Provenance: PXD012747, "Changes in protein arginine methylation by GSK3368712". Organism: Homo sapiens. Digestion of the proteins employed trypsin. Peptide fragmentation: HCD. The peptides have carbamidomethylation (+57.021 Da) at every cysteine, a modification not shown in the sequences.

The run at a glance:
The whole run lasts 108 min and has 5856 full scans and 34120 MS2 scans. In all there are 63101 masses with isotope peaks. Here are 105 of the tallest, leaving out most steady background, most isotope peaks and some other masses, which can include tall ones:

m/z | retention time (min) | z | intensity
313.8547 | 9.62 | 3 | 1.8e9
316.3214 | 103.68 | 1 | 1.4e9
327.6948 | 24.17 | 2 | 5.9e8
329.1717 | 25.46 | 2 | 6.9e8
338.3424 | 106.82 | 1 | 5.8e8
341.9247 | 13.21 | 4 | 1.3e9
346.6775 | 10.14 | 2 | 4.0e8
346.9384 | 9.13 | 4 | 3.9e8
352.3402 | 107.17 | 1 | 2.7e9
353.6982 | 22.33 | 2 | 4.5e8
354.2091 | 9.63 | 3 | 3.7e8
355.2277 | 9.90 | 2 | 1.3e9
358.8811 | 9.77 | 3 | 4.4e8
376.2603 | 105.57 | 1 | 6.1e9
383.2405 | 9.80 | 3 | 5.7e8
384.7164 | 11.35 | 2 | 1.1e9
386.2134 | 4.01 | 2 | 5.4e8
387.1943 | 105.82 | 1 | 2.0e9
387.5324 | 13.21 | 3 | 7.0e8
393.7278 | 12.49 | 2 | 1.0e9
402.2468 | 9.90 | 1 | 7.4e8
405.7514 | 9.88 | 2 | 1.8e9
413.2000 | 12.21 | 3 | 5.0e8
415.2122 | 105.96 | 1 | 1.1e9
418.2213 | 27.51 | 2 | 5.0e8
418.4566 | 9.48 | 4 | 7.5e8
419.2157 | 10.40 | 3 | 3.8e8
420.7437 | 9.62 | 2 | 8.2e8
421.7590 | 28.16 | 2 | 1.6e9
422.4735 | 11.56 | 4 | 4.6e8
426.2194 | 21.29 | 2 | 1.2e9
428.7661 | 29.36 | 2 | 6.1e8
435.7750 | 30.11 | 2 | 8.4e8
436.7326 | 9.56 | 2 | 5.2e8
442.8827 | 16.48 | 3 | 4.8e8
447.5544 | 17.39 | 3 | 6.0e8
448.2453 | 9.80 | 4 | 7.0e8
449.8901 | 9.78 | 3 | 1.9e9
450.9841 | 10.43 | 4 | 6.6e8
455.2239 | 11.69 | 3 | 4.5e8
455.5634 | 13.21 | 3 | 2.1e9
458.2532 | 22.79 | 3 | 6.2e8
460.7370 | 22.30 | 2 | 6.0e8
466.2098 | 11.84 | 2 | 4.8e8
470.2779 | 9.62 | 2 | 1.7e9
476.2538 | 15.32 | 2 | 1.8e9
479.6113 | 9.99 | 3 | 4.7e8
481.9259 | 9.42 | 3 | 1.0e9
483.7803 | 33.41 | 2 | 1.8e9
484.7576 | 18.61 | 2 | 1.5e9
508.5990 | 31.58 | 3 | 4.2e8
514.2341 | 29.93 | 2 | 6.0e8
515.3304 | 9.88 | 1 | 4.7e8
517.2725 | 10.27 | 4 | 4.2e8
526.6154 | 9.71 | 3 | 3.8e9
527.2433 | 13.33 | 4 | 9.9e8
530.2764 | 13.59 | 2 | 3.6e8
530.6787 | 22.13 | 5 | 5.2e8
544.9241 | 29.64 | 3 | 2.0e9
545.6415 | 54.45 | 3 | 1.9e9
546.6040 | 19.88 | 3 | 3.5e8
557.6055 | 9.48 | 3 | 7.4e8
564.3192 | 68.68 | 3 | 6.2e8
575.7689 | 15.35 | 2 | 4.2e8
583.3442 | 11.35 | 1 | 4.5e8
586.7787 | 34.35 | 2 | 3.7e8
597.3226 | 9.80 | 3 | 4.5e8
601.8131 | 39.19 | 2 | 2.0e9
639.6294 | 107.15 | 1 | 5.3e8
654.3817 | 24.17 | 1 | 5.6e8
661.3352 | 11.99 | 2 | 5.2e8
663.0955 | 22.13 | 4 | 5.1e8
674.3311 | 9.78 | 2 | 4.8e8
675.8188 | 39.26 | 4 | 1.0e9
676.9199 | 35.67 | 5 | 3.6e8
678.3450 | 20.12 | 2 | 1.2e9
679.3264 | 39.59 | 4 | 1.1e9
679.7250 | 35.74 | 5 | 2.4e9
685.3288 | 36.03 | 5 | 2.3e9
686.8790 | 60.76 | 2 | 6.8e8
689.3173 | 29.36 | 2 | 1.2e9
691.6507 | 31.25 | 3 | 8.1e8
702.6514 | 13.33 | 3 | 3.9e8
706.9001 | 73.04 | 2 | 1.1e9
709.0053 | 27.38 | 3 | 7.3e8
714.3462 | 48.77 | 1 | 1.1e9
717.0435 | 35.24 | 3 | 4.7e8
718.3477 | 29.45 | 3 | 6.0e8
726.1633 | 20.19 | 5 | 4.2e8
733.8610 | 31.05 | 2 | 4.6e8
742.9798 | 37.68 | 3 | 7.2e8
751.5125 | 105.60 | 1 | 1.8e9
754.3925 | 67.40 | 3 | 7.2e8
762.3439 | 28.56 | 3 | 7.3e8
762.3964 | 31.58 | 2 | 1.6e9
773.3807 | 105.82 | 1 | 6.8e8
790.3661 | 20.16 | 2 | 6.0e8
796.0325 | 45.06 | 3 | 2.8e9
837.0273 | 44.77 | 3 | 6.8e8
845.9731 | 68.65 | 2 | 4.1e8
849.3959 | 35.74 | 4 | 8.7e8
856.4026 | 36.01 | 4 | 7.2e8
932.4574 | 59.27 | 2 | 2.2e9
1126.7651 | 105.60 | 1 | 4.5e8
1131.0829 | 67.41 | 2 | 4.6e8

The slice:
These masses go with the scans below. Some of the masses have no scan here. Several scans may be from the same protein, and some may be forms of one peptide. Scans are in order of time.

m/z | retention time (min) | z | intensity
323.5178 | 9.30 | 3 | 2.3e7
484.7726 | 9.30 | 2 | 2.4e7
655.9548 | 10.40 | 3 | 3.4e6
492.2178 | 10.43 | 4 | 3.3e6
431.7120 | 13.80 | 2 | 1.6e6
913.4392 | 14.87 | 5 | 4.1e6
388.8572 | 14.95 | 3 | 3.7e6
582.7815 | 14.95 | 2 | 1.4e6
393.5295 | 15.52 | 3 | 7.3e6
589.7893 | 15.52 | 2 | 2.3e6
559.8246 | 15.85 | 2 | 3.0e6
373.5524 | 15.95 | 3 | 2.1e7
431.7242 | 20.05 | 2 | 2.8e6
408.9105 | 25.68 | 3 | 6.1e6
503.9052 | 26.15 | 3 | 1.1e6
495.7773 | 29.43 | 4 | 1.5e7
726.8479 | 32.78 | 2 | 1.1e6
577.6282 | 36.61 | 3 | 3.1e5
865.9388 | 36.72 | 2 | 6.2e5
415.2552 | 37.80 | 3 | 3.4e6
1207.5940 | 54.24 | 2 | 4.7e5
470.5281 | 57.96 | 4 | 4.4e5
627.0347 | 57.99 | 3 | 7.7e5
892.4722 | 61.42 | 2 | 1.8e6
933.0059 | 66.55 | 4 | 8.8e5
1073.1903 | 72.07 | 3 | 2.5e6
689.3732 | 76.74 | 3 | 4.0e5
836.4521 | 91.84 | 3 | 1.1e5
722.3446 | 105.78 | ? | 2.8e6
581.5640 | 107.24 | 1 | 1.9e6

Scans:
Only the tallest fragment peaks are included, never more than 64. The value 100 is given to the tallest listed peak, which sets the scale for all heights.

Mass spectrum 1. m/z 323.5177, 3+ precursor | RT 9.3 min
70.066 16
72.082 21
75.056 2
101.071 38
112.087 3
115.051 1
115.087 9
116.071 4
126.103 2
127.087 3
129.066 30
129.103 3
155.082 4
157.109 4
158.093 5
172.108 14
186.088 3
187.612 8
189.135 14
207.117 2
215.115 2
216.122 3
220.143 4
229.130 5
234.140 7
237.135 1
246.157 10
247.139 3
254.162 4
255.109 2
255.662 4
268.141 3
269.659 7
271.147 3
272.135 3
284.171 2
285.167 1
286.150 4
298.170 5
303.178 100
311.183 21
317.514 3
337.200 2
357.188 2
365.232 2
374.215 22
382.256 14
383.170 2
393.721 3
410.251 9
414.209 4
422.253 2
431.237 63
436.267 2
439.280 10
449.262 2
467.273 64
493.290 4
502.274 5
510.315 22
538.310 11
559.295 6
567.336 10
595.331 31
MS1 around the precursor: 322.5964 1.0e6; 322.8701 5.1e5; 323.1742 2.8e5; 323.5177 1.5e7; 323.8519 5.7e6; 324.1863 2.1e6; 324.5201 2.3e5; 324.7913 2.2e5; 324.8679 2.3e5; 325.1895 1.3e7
Peptide matches:
- RPGVGAGAGGR[Methyl] 99%
Peak annotations: y3 at 303.178, b5 at 467.273, y5 at 431.237, int GA-CO at 101.071, b7 at 595.331, int GA at 129.066, a6 at 510.315, y4 at 374.215, imm(V) at 72.082, b3 at 311.183, imm(P) at 70.066, y1 at 189.135, a4 at 382.256, y1-NH3 at 172.108, b6 at 538.310, a5 at 439.280, a7 at 567.336, y2 at 246.157, b4 at 410.251, y4++ at 187.612, b5++ at 234.140, b6++ at 269.659, y7 at 559.295, y6 at 502.274, b7++ at 298.170, y2-NH3 at 229.130, y5-NH3 at 414.209, b2 at 254.162, int PG at 155.082, y3-NH3 at 286.150, prec-H2O+++ at 317.514, imm(R-NH3) at 112.087, int GAG at 186.088, int PG-CO at 127.087, y5++ at 216.122, y4-NH3 at 357.188, b5-H2O at 449.262, y3-H2O at 285.167, int GG at 115.051, b2-NH3 at 237.135

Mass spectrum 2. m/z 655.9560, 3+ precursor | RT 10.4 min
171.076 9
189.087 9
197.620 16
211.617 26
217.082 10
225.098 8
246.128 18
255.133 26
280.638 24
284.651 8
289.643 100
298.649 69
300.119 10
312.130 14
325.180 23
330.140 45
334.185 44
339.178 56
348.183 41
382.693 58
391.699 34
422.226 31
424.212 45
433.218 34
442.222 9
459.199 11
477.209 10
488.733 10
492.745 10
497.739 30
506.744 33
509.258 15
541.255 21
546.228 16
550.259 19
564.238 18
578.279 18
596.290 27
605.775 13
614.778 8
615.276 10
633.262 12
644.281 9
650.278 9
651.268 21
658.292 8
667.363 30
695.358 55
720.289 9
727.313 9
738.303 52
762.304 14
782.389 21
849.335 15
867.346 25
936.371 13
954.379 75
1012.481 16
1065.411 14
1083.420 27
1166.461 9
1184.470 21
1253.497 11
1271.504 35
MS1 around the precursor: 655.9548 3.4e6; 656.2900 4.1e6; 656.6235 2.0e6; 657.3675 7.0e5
Peptide matches:
- R[Methyl]GGHSSVSTESESSSFHSS 99%
Peak annotations: b6-H2O++ at 289.643, y9 at 954.379, b6++ at 298.649, b8-H2O++ at 382.693, b7-H2O++ at 339.178, b7 at 695.358, y7 at 738.303, y3 at 330.140, b7++ at 348.183, y12 at 1271.504, b8++ at 391.699, b9-H2O++ at 433.218, b10++ at 506.744, b4 at 422.226, b10-H2O++ at 497.739, a7 at 667.363, b6 at 596.290, y10 at 1083.420, b5++ at 255.133, b4++ at 211.617, y8 at 867.346, b11-H2O++ at 541.255, y6 at 651.268, b8 at 782.389, y11 at 1184.470, b11++ at 550.259, b5-H2O++ at 246.128, y5 at 564.238, b6-H2O at 578.279, y5-H2O at 546.228, b10 at 1012.481, b5 at 509.258, y8-H2O at 849.335, y3-H2O at 312.130, y10-H2O at 1065.411, b12-H2O++ at 605.775, y9-H2O at 936.371, y6-H2O at 633.262, y12-H2O at 1253.497, y4-H2O at 459.199, y4 at 477.209, b12++ iso1 at 615.276, int ES at 217.082, y7-H2O at 720.289, int ST-H2O at 171.076, int ST at 189.087, b9++ at 442.222, y11-H2O at 1166.461, prec-NH3+++ at 650.278, int HS at 225.098, b13++ at 658.292, b12++ at 614.778

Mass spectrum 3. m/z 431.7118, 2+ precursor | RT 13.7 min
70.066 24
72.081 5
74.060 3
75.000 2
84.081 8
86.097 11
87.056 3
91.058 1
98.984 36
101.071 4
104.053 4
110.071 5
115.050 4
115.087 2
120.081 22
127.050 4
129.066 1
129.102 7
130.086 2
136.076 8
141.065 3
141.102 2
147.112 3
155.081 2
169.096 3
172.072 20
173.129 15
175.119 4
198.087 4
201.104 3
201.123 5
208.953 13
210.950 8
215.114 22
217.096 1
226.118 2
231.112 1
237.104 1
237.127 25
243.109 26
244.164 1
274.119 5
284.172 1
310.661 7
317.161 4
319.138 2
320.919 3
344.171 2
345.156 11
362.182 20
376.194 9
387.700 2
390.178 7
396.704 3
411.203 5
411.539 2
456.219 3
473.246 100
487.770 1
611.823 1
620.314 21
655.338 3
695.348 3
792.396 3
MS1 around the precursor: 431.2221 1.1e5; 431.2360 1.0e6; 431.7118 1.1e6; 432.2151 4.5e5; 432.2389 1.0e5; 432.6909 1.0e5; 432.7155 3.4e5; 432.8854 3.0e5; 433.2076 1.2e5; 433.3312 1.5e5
Peptide matches:
- GGGAFPGGSR 99%
Peak annotations: y5 at 473.246, b4 at 243.109, y5++ at 237.127, imm(P) at 70.066, a4 at 215.114, imm(F) at 120.081, y6 at 620.314, a5 at 362.182, b3 at 172.072, y4 at 376.194, b5 at 390.178, y6++ at 310.661, b2 at 115.050, y1 at 175.119, int GA-CO at 101.071, a2 at 87.056, y5-NH3 at 456.219, int PG at 155.081, int GA at 129.066

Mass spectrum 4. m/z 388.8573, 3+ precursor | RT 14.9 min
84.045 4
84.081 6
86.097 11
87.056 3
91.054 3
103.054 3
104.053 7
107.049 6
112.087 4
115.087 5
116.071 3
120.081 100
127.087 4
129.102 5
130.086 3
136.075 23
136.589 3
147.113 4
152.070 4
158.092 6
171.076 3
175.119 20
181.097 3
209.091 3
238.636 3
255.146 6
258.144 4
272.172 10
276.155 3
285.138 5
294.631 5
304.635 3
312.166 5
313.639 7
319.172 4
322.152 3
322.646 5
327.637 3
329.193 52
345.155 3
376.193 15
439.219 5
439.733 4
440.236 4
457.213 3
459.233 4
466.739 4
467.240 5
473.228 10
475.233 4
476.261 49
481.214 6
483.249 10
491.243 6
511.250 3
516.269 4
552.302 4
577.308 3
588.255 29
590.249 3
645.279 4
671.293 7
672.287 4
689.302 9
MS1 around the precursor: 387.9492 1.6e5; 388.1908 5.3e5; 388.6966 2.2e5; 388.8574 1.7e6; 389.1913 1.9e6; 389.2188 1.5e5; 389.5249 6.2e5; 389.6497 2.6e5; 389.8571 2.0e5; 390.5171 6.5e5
Peptide matches:
- MR[Methyl]GNDTFGPR 99%
Peak annotations: imm(F) at 120.081, y3 at 329.193, y4 at 476.261, b5 at 588.255, y1 at 175.119, y2 at 272.172, b4 at 473.228, b6 at 689.302, imm(M) at 104.053, b6-H2O at 671.293, y1-NH3 at 158.092, y2-NH3 at 255.146, b2-NH3 at 285.138, y3-NH3 at 312.166, b5++ at 294.631, y4-NH3 at 459.233, imm(R-NH3) at 112.087, imm(N) at 87.056, y5 at 577.308, y2++ at 136.589, b6++ at 345.155, int R[Methyl]GND at 457.213, y4++ at 238.636

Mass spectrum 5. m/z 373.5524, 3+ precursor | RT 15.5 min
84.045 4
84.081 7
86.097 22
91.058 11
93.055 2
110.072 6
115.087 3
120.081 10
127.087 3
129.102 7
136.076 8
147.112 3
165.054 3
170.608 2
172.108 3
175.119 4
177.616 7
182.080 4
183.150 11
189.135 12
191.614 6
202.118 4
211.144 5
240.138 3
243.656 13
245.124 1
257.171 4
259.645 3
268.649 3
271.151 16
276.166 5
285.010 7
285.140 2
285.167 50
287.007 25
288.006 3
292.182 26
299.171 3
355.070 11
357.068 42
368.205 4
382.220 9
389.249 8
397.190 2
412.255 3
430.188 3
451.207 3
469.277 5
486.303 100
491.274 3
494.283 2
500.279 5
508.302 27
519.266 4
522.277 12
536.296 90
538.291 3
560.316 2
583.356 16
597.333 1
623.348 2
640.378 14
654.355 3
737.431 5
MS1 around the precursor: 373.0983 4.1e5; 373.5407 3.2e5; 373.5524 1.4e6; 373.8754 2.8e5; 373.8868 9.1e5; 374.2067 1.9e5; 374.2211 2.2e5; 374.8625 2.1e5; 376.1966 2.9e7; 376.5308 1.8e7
Peptide matches:
- R[Methyl]GGPPGPPISR[Methyl] 85%
- anything else 15%
Peak annotations: y4 at 486.303, b6 at 536.296, b3 at 285.167, a6 at 508.302, y5++ at 292.182, imm(L/I) at 86.097, y5 at 583.356, y6 at 640.378, y4++ at 243.656, y1 at 189.135, int PI-CO at 183.150, b4 at 382.220, y3 at 389.249, b4++ at 191.614, y7 at 737.431, int PI at 211.144, y4-NH3 at 469.277, y2 at 276.166, b6-NH3 at 519.266, a3 at 257.171, b5++ at 240.138, b6-H2O++ at 259.645, y1-NH3 at 172.108, b6++ at 268.649, y6-NH3 at 623.348

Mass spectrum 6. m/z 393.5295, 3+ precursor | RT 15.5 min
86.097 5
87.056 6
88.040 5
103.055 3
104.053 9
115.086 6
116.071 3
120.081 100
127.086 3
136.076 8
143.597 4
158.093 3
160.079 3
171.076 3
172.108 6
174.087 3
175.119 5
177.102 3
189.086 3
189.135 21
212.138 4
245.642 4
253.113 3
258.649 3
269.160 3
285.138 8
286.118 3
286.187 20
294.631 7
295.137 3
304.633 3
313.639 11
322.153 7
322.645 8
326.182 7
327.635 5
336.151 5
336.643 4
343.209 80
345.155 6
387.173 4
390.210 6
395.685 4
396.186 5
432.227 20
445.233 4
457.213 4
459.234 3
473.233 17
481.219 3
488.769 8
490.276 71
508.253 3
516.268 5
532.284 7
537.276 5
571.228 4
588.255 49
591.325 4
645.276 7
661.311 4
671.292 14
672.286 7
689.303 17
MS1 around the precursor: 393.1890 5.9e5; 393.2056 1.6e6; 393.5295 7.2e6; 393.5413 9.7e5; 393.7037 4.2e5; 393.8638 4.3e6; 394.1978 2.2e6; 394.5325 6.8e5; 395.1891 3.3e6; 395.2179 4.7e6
Compared with scan 4, this peptide measures about 14.02 Da heavier. Recurring here: that scan's b4, b5, b5++, b6 and b6++. Moved by the same mass, divided by the ion's charge: scan 4's y1 to 189.135, y2 to 286.187, y2++ to 143.597, y3 to 343.209, y4 to 490.276.
Peptide matches:
- MR[Methyl]GNDTFGPR[Methyl] 85%
- anything else 15%
Peak annotations: imm(F) at 120.081, y3 at 343.209, y4 at 490.276, b5 at 588.255, y1 at 189.135, y2 at 286.187, b6 at 689.303, b4 at 473.233, b6-H2O at 671.292, imm(M) at 104.053, b2-NH3 at 285.138, y3-NH3 at 326.182, b5++ at 294.631, b6++ at 345.155, imm(N) at 87.056, y3++ at 172.108, imm(D) at 88.040, b6-H2O++ at 336.151, b6-NH3++ at 336.643, b5-NH3 at 571.228, int R[Methyl]GND at 457.213, y5 at 591.325, y2++ at 143.597, a4 at 445.233, y4++ at 245.642, a6 at 661.311, y2-NH3 at 269.160, b5-NH3++ at 286.118

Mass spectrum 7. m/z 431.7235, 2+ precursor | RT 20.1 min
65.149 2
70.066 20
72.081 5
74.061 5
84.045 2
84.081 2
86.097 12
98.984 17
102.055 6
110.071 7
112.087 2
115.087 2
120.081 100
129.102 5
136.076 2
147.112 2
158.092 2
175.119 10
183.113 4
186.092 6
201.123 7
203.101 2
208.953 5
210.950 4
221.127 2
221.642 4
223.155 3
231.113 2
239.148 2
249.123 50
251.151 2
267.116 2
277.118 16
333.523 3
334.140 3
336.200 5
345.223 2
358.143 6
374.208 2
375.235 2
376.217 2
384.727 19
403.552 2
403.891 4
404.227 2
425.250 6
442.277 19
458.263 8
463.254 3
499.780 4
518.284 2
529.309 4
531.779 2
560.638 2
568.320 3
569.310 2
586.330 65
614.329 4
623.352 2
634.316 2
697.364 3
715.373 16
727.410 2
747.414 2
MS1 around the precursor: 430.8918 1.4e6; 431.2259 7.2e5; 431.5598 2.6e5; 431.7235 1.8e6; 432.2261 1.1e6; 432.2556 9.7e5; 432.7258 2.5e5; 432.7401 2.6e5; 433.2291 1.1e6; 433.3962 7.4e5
Peptide matches:
- FEGSPGLR 99%
Peak annotations: imm(F) at 120.081, y6 at 586.330, a2 at 249.123, imm(P) at 70.066, y4 at 442.277, b2 at 277.118, y7 at 715.373, imm(L/I) at 86.097, y1 at 175.119, imm(E) at 102.055, y4-NH3 at 425.250, y4++ at 221.642, y5 at 529.309, y7-H2O at 697.364, y6-H2O at 568.320, b3 at 334.140, imm(E-H2O) at 84.045, y3 at 345.223, y1-NH3 at 158.092, imm(R-NH3) at 112.087

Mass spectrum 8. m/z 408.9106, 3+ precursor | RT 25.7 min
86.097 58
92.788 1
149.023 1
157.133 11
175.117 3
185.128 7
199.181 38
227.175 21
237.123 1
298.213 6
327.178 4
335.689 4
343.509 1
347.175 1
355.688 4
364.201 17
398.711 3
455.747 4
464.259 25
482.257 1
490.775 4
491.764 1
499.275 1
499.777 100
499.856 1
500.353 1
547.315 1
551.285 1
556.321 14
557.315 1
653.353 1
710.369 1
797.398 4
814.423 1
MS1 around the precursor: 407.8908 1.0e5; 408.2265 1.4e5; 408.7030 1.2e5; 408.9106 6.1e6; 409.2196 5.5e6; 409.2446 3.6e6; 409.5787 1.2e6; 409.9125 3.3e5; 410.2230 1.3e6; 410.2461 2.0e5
Peptide matches:
- LLALSGPGGGR[Methyl]GR 98%
Peak annotations: y11++ at 499.777, imm(L/I) at 86.097, a2 at 199.181, y10++ at 464.259, b2 at 227.175, y8++ at 364.201, y12++ at 556.321, int LA-CO at 157.133, int LA at 185.128, b3 at 298.213, y7++ at 335.689, y11-H2O++ at 490.775, y7-NH3++ at 327.178, y9-NH3 at 797.398, y10-NH3++ at 455.747, y8-NH3++ at 355.688, y1 at 175.117, y9-H2O++ at 398.711, y8-NH3 at 710.369, y9 at 814.423, y12-H2O++ at 547.315, y7-NH3 at 653.353, y5-NH3 at 499.275

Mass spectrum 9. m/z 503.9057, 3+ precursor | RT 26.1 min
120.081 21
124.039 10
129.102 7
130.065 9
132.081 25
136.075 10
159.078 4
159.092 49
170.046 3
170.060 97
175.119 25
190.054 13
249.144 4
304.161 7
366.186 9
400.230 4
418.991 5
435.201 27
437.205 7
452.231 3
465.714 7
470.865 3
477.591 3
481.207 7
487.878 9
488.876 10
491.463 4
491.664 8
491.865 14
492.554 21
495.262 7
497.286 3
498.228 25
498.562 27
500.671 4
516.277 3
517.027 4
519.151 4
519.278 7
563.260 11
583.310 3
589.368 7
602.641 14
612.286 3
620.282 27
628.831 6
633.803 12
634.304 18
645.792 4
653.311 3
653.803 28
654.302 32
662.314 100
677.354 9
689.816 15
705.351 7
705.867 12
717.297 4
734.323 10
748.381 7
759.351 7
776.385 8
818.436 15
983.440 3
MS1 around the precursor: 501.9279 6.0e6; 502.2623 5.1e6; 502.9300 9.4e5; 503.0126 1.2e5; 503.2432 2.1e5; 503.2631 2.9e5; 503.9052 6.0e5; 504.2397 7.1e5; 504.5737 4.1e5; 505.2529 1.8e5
Peptide matches:
- WGTR[Methyl]GGFNGQMER 99%
Peak annotations: y12++ at 662.314, imm(W) at 159.092, y12-NH3++ iso1 at 654.302, y12-NH3++ at 653.803, y5 at 620.282, y3 at 435.201, y1 at 175.119, imm(F) at 120.081, y11++ iso1 at 634.304, y11++ at 633.803, y4 at 563.260, y6 at 734.323, b7 at 776.385, b8-NH3++ at 437.205, b7-NH3 at 759.351, y2 at 304.161, b9-NH3++ at 465.714, y6-NH3 at 717.297, y12-H2O++ at 653.311, b6-NH3 at 612.286

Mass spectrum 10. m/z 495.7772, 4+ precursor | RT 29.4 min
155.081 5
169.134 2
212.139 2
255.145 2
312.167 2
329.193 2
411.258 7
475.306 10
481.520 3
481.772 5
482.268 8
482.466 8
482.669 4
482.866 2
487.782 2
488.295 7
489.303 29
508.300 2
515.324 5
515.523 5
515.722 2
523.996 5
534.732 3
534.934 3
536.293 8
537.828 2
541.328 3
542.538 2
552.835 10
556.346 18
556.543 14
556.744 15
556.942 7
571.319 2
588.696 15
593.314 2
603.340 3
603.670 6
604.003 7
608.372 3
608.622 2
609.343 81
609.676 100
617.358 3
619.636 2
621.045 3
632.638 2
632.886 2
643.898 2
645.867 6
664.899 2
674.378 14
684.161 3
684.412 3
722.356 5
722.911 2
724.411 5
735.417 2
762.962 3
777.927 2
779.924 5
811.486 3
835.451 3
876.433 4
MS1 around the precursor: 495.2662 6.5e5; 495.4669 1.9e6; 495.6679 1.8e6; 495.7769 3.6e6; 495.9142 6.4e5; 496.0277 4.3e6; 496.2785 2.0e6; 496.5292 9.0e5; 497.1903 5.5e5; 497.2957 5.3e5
Peptide matches:
- GPPR[Methyl]GGPGGELPR[Methyl]GPAGLGPR 40%
- anything else 60%
Peak annotations: y19+++ iso1 at 609.676, y19+++ at 609.343, y14++ at 674.378, y11++ at 552.835, y15+++ at 482.268, b6 at 536.293, y13++ at 645.867, y20++++ iso1 at 481.772, b2 at 155.081, y8 at 724.411, y17++ at 779.924, b10 at 876.433, y20++++ at 481.520, y12++ at 617.358, y10-NH3++ at 487.782, y3 at 329.193, a6 at 508.300, y15++ at 722.911, y2-NH3 at 255.145, y3-NH3 at 312.167

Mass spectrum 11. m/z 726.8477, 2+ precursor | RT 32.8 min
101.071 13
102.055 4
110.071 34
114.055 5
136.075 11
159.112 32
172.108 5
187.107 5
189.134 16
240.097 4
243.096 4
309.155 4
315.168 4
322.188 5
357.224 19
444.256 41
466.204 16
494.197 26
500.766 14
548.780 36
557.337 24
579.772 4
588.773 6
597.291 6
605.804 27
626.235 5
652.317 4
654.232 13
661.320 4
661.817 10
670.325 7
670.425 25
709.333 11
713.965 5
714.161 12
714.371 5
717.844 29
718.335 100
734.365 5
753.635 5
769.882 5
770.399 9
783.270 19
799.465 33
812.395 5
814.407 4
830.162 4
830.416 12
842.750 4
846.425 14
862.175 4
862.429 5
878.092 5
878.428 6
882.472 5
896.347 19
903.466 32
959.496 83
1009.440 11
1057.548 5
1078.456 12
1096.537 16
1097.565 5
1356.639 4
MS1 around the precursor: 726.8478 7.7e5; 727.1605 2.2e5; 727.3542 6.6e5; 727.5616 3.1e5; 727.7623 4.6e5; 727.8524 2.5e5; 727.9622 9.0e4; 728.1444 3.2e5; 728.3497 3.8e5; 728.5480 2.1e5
Peptide matches:
- [Acetyl]-AENHCELLSPAR[Methyl] 99%
Peak annotations: prec-NH3++ at 718.335, y8 at 959.496, y4 at 444.256, y9++ at 548.780, imm(H) at 110.071, y7 at 799.465, prec-H2O++ at 717.844, y10++ at 605.804, b4 at 494.197, y6 at 670.425, y5 at 557.337, b7 at 896.347, y3 at 357.224, b6 at 783.270, y1 at 189.134, a4 at 466.204, b5 at 654.232, b9-H2O at 1078.456, b8 at 1009.440, y11-NH3++ at 661.817, y11++ at 670.325, y10-NH3++ at 597.291, b1 at 114.055, y1-NH3 at 172.108, a5 at 626.235, b2 at 243.096, y11-H2O++ at 661.320, imm(E) at 102.055

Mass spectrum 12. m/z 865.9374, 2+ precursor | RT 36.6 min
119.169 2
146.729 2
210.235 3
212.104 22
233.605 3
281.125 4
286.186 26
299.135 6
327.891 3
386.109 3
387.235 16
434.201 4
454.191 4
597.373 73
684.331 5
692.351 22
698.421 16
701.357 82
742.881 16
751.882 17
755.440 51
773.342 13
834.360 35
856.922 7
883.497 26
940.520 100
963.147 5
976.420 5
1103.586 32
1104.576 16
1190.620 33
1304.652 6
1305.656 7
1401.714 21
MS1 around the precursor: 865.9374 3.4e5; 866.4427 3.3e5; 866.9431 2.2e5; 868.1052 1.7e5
Peptide matches:
- LDTPNSYGQGTPLTPR[Methyl] 99%
Peak annotations: y9 at 940.520, y13++ at 701.357, y5 at 597.373, y7 at 755.440, y11 at 1190.620, y10 at 1103.586, y2 at 286.186, y8 at 883.497, y13-H2O++ at 692.351, int PN at 212.104, y13 at 1401.714, y14++ at 751.882, y3 at 387.235, y6 at 698.421, y14-H2O++ at 742.881, b7-H2O at 773.342, prec-H2O++ at 856.922, y12 iso1 at 1305.656, int PNS at 299.135, y12 at 1304.652, b9 at 976.420, int PNS-H2O at 281.125

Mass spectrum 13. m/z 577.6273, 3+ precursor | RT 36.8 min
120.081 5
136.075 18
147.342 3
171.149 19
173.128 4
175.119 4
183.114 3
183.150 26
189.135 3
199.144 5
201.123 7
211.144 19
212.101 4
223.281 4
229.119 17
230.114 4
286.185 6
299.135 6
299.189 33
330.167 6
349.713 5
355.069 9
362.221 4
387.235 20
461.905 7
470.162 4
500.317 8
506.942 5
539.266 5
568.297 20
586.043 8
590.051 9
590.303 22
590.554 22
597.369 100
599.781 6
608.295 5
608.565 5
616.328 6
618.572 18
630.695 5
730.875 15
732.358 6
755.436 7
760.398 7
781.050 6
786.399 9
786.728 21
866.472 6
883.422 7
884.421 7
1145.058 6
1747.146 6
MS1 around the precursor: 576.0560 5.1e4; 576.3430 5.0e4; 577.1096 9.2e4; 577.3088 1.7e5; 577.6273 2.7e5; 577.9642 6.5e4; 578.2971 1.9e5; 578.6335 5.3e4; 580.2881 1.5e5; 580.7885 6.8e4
The same neutral mass as scan 12, in a different charge state and at about the same time. The peaks in common include that scan's y2, y3, y5 and y7.
Peptide matches:
- LDTPNSYGQGTPLTPR[Methyl] 99%
Peak annotations: y5 at 597.369, y5++ at 299.189, y3 at 387.235, imm(Y) at 136.075, b2 at 229.119, y4 at 500.317, y7 at 755.436, a2 at 201.123, y2 at 286.185, b3 at 330.167, int PNS at 299.135, y8-NH3 at 866.472, y6++ at 349.713, y1 at 189.135

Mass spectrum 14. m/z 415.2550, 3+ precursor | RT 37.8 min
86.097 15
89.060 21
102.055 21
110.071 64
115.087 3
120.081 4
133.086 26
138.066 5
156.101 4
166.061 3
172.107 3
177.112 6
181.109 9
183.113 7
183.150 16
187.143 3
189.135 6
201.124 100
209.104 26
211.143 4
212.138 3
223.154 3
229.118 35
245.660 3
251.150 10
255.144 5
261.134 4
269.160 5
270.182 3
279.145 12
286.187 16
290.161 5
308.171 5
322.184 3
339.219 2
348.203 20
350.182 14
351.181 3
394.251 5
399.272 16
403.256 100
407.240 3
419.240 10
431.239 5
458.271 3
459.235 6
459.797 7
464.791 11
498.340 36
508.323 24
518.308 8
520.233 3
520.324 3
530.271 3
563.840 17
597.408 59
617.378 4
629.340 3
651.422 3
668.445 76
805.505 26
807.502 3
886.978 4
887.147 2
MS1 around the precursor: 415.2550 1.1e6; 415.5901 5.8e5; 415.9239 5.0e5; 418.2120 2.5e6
Peptide matches:
- VEPIHAVVLPR[Methyl] 99%
Peak annotations: a2 at 201.124, y7++ at 403.256, y6 at 668.445, imm(H) at 110.071, y5 at 597.408, y4 at 498.340, b2 at 229.118, int HA at 209.104, y7 at 805.505, y9++ at 508.323, imm(E) at 102.055, int PIH at 348.203, y10-H2O++ at 563.840, y2 at 286.187, int PI-CO at 183.150, y3 at 399.272, imm(L/I) at 86.097, int PIHA at 419.240, int IH at 251.150, int HA-CO at 181.109, int PIHAV at 518.308, y8++ at 459.797, y1 at 189.135, int HAV at 308.171, y2-NH3 at 269.160, int PI at 211.143, int PIHAVV at 617.378, y1-NH3 at 172.107, int HAVV at 407.240, int IH-CO at 223.154, b6-H2O at 629.340, int AVV at 270.182, y6-NH3 at 651.422, y9+++ at 339.219

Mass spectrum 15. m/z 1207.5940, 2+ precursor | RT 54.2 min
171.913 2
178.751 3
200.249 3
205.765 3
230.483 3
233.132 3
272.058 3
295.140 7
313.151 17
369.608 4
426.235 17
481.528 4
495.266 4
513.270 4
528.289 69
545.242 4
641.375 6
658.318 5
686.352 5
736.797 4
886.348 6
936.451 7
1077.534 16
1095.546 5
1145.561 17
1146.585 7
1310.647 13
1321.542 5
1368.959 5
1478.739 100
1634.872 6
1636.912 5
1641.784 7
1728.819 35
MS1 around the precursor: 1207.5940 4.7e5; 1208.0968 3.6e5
Peptide matches:
- M[Oxidation]IPSQISYPASQGAYYIPGQGR[Methyl] 90%
Peak annotations: y14 at 1478.739, y5 at 528.289, y16 at 1728.819, int PSQ at 313.151, int IPSQ at 426.235, y20++ at 1077.534, y12 at 1310.647, y15 at 1641.784, b8 at 936.451, int PSQ-H2O at 295.140, y6 at 641.375, y10 at 1095.546, b6 at 686.352, int PSQIS at 513.270, a2 at 233.132

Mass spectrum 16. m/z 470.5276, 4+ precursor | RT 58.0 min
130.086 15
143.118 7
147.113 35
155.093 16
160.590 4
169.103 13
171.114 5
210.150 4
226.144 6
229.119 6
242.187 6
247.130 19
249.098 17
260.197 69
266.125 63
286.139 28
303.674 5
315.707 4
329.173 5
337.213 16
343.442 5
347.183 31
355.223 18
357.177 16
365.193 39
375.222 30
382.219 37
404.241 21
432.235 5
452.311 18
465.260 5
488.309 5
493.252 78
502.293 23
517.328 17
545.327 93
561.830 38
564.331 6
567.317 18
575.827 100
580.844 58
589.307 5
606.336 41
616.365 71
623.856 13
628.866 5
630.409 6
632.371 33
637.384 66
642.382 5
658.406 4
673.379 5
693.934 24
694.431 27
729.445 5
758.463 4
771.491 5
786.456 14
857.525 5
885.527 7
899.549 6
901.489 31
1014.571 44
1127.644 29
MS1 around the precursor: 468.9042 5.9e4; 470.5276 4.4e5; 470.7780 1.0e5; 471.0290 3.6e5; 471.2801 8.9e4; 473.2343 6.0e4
Peptide matches:
- HQVQLLGR[Methyl]GFIAGIDLK 99%
Peak annotations: b10++ at 575.827, y5 at 545.327, b4 at 493.252, y6 at 616.365, y2 at 260.197, y12++ at 637.384, b2 at 266.125, y11++ at 580.844, b5 at 606.336, b3 at 365.193, y1 at 147.113, b11++ at 632.371, b3-H2O at 347.183, y3 at 375.222, int GID at 286.139, y13++ iso1 at 694.431, y13++ at 693.934, b9++ at 502.293, b4++ at 247.130, b10-NH3++ at 567.317, b2-NH3 at 249.098, int AGID at 357.177, y1-NH3 at 130.086, b11-NH3++ at 623.856, int LG-CO at 143.118, y2-H2O at 242.187, int ID at 229.119, b5-NH3 at 589.307, int GR[Methyl]GF at 432.235, b5++ at 303.674, y12-NH3++ at 628.866, y4 at 488.309, int LG at 171.114, a4 at 465.260, y7 at 729.445

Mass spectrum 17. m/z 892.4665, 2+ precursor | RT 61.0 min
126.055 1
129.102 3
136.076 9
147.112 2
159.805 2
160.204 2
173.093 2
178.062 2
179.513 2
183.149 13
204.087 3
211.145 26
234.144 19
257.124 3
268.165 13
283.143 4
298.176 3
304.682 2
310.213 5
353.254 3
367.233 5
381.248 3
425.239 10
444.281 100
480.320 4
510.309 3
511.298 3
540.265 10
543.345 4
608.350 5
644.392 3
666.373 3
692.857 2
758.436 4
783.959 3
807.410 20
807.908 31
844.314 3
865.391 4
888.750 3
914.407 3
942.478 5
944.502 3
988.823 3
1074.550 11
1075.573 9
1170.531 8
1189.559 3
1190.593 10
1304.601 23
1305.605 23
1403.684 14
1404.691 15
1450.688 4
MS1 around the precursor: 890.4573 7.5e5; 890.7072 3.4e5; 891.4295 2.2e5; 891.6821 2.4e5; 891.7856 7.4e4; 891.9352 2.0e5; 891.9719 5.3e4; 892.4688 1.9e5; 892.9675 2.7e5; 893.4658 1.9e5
Peptide matches:
- GLPLVDDGGW[Oxidation]NTVPISK 65%
- anything else 35%
Peak annotations: y4 at 444.281, y15++ iso1 at 807.908, int LP at 211.145, y12 iso1 at 1305.605, y12 at 1304.601, y15++ at 807.410, y2 at 234.144, y13 iso1 at 1404.691, y13 at 1403.684, b3 at 268.165, int LP-CO at 183.149, y10 at 1074.550, int PLVD at 425.239, int PLVDD at 540.265, int PLV at 310.213, y7 at 758.436, b5 at 480.320, y5 at 543.345, b4 at 381.248, y1-H2O at 129.102, y6 at 644.392, a4 at 353.254, int TVP at 298.176, y1 at 147.112

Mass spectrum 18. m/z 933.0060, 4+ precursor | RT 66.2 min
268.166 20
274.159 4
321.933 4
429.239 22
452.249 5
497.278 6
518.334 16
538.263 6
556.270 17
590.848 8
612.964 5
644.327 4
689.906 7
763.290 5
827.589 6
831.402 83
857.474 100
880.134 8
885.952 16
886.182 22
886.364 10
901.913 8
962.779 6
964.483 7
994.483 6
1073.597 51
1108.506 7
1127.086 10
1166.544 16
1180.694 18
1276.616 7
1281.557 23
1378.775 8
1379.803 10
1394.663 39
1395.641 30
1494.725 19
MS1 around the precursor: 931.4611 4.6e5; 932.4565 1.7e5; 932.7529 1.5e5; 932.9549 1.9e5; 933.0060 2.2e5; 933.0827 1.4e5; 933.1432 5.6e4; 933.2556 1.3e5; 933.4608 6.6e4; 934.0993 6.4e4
Peptide matches: unidentified

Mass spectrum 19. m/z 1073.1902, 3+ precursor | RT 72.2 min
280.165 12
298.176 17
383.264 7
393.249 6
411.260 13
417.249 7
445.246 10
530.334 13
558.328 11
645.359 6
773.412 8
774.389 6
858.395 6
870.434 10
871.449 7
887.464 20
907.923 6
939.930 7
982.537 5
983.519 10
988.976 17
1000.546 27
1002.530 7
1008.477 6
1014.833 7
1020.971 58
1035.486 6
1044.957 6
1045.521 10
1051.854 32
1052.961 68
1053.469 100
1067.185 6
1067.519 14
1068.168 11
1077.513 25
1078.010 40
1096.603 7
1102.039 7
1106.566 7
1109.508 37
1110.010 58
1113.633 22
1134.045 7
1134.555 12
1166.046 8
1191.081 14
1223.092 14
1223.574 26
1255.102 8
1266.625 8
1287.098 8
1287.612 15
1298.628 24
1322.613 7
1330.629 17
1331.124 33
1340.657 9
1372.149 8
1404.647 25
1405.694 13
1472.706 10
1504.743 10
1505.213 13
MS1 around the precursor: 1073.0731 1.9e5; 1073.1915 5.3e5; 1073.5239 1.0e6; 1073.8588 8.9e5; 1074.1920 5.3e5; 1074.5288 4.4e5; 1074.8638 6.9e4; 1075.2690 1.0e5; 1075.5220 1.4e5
Peptide matches:
- LPSLFSQNIIPEYGM[Oxidation]FQGM[Oxidation]R[Methyl]GGGAFPGGSR 80%
- LPSLFSQNIIPEYGM[Oxidation]FQGM[Oxidation]RGGGAFPGGSR[Methyl] 5%
- anything else 15%
Positional isomers that this scan does not fully resolve.
Peak annotations for the first candidate: y20++ iso1 at 1053.469, y20++ at 1052.961, y21++ iso1 at 1110.010, y20-CH4SO++ at 1020.971, y21-CH4SO++ iso1 at 1078.010, y21++ at 1109.508, y25++ iso1 at 1331.124, prec-CH4SO+++ at 1051.854, b9 at 1000.546, y21-CH4SO++ at 1077.513, y25-CH4SO++ at 1298.628, b10 at 1113.633, b8 at 887.464, b3 at 298.176, y25++ at 1330.629, y23-CH4SO++ at 1191.081, prec-NH3+++ at 1067.519, y23++ at 1223.092, b4 at 411.260, a5 at 530.334, b3-H2O at 280.165, b5 at 558.328, int PSLF at 445.246, b9-NH3 at 983.519, b8-NH3 at 870.434, y22++ at 1166.046, y24++ at 1287.098, b7 at 773.412, b23-H2O++ at 1255.102, a4 at 383.264, y18++ at 939.930, b10-NH3 at 1096.603, y17++ at 858.395, prec-H2O+++ at 1067.185, y18-CH4SO++ at 907.923, b6 at 645.359, b4-H2O at 393.249, b9-H2O at 982.537

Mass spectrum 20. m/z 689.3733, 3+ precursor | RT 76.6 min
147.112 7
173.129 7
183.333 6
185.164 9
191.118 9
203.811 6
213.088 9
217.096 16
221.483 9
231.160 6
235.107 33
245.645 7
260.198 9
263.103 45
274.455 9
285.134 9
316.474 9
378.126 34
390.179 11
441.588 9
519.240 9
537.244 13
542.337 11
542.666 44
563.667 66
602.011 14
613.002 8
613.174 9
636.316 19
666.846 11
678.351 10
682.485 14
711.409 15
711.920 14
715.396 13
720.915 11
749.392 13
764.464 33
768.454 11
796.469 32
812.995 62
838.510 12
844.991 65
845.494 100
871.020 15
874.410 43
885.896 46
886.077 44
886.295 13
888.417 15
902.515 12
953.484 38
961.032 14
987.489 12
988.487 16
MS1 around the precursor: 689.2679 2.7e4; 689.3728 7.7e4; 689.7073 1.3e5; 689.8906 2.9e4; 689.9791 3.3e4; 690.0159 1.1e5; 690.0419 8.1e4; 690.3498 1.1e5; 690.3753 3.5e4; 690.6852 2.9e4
Peptide matches:
- FDDPGLMLM[Dioxidation]GFKPLVLLK 30%
- FDDPGLM[Dioxidation]LMGFKPLVLLK 10%
- anything else 60%
Positional isomers that this scan does not fully resolve.
Peak annotations for the first candidate: y15++ iso1 at 845.494, y15+++ at 563.667, y15++ at 844.991, b2 at 263.103, b3 at 378.126, a2 at 235.107, y14++ at 796.469, y12++ at 711.409, y6 at 682.485, y16+++ at 602.011, y16++ at 902.515, y2 at 260.198, y1 at 147.112

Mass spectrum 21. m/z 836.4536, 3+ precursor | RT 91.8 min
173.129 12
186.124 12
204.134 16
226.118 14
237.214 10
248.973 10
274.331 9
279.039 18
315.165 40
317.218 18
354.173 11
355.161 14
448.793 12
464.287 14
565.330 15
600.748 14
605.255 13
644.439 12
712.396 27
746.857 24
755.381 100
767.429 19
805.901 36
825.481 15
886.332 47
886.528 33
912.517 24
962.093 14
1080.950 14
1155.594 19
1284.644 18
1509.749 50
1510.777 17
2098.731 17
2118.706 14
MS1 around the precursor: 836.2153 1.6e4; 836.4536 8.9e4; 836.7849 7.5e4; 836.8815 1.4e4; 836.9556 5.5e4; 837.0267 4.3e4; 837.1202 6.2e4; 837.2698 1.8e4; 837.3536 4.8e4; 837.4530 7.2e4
Peptide matches:
- VTNVGSLLLTPQENESLFTFLGK 99%
Peak annotations: y13++ at 755.381, y13 at 1509.749, b3 at 315.165, y14++ at 805.901, y6 at 712.396, y13-NH3++ at 746.857, y8 at 912.517, y10 at 1155.594, b8-NH3 at 767.429, y11 at 1284.644, y3 at 317.218, y2 at 204.134, y7 at 825.481, y5 at 565.330, int PQ at 226.118, int PQE at 355.161, y4 at 464.287, a2 at 173.129, y2-H2O at 186.124

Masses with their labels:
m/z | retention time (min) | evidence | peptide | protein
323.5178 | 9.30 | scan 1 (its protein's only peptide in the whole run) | RPGVGAGAGGR[Methyl] | TMEM214 (rests on one peptide)
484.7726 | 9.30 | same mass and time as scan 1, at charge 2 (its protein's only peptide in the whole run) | RPGVGAGAGGR[Methyl] | TMEM214 (rests on one peptide)
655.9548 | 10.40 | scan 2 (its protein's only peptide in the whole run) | R[Methyl]GGHSSVSTESESSSFHSS | CXCR4 (rests on one peptide)
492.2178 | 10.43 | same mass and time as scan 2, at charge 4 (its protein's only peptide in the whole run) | R[Methyl]GGHSSVSTESESSSFHSS | CXCR4 (rests on one peptide)
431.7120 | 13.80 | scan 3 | GGGAFPGGSR | AKAP8L
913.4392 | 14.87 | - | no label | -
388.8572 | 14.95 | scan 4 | MR[Methyl]GNDTFGPR | AKAP8L
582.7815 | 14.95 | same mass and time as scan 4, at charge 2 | MR[Methyl]GNDTFGPR | AKAP8L
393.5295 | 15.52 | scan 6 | MR[Methyl]GNDTFGPR[Methyl] | AKAP8L
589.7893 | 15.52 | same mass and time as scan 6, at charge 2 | MR[Methyl]GNDTFGPR[Methyl] | AKAP8L
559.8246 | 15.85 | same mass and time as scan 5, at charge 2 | R[Methyl]GGPPGPPISR[Methyl] | EIF4G1
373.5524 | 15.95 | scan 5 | R[Methyl]GGPPGPPISR[Methyl] | EIF4G1
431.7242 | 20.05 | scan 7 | FEGSPGLR | PCF11
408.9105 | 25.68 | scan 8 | LLALSGPGGGR[Methyl]GR | PNN
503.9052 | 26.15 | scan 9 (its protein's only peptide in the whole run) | WGTR[Methyl]GGFNGQMER | MBD6 (rests on one peptide)
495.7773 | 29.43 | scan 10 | GPPR[Methyl]GGPGGELPR[Methyl]GPAGLGPR (only a guess) | EIF4G1, if the peptide is right
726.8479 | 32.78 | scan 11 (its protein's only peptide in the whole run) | [Acetyl]-AENHCELLSPAR[Methyl] | KCTD5 (rests on one peptide)
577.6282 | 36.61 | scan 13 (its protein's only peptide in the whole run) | LDTPNSYGQGTPLTPR[Methyl] | SETD1B (rests on one peptide)
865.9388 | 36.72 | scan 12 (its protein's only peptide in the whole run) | LDTPNSYGQGTPLTPR[Methyl] | SETD1B (rests on one peptide)
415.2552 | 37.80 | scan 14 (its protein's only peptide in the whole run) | VEPIHAVVLPR[Methyl] | ZGPAT (rests on one peptide)
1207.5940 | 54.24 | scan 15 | M[Oxidation]IPSQISYPASQGAYYIPGQGR[Methyl] | EIF4G1
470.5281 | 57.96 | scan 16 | HQVQLLGR[Methyl]GFIAGIDLK | DDX23
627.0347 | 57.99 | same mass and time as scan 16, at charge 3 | HQVQLLGR[Methyl]GFIAGIDLK | DDX23
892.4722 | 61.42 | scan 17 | GLPLVDDGGW[Oxidation]NTVPISK (uncertain) | EIF4G1, if the peptide is right
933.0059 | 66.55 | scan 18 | no label | -
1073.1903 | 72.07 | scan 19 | LPSLFSQNIIPEYGM[Oxidation]FQGM[Oxidation]R[Methyl]GGGAFPGGSR (site uncertain) | AKAP8L
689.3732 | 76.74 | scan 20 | FDDPGLMLM[Dioxidation]GFKPLVLLK (only a guess) | XRCC6, if the peptide is right
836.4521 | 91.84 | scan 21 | VTNVGSLLLTPQENESLFTFLGK | WASL
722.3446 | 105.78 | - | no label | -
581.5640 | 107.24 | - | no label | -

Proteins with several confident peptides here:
- Scans 3, 4, 6 and 19: 3 peptides of A-kinase anchor protein 8-like (AKAP8L, Q9ULX6). These scans cover residues 170-179 and 218-247 of its 646 residues.
- Scans 5 and 15: 2 peptides of Eukaryotic translation initiation factor 4 gamma 1 (EIF4G1, Q04637). These scans cover residues 89-110 and 1032-1042 of its 1599 residues. Scans 10 and 17 may belong here too.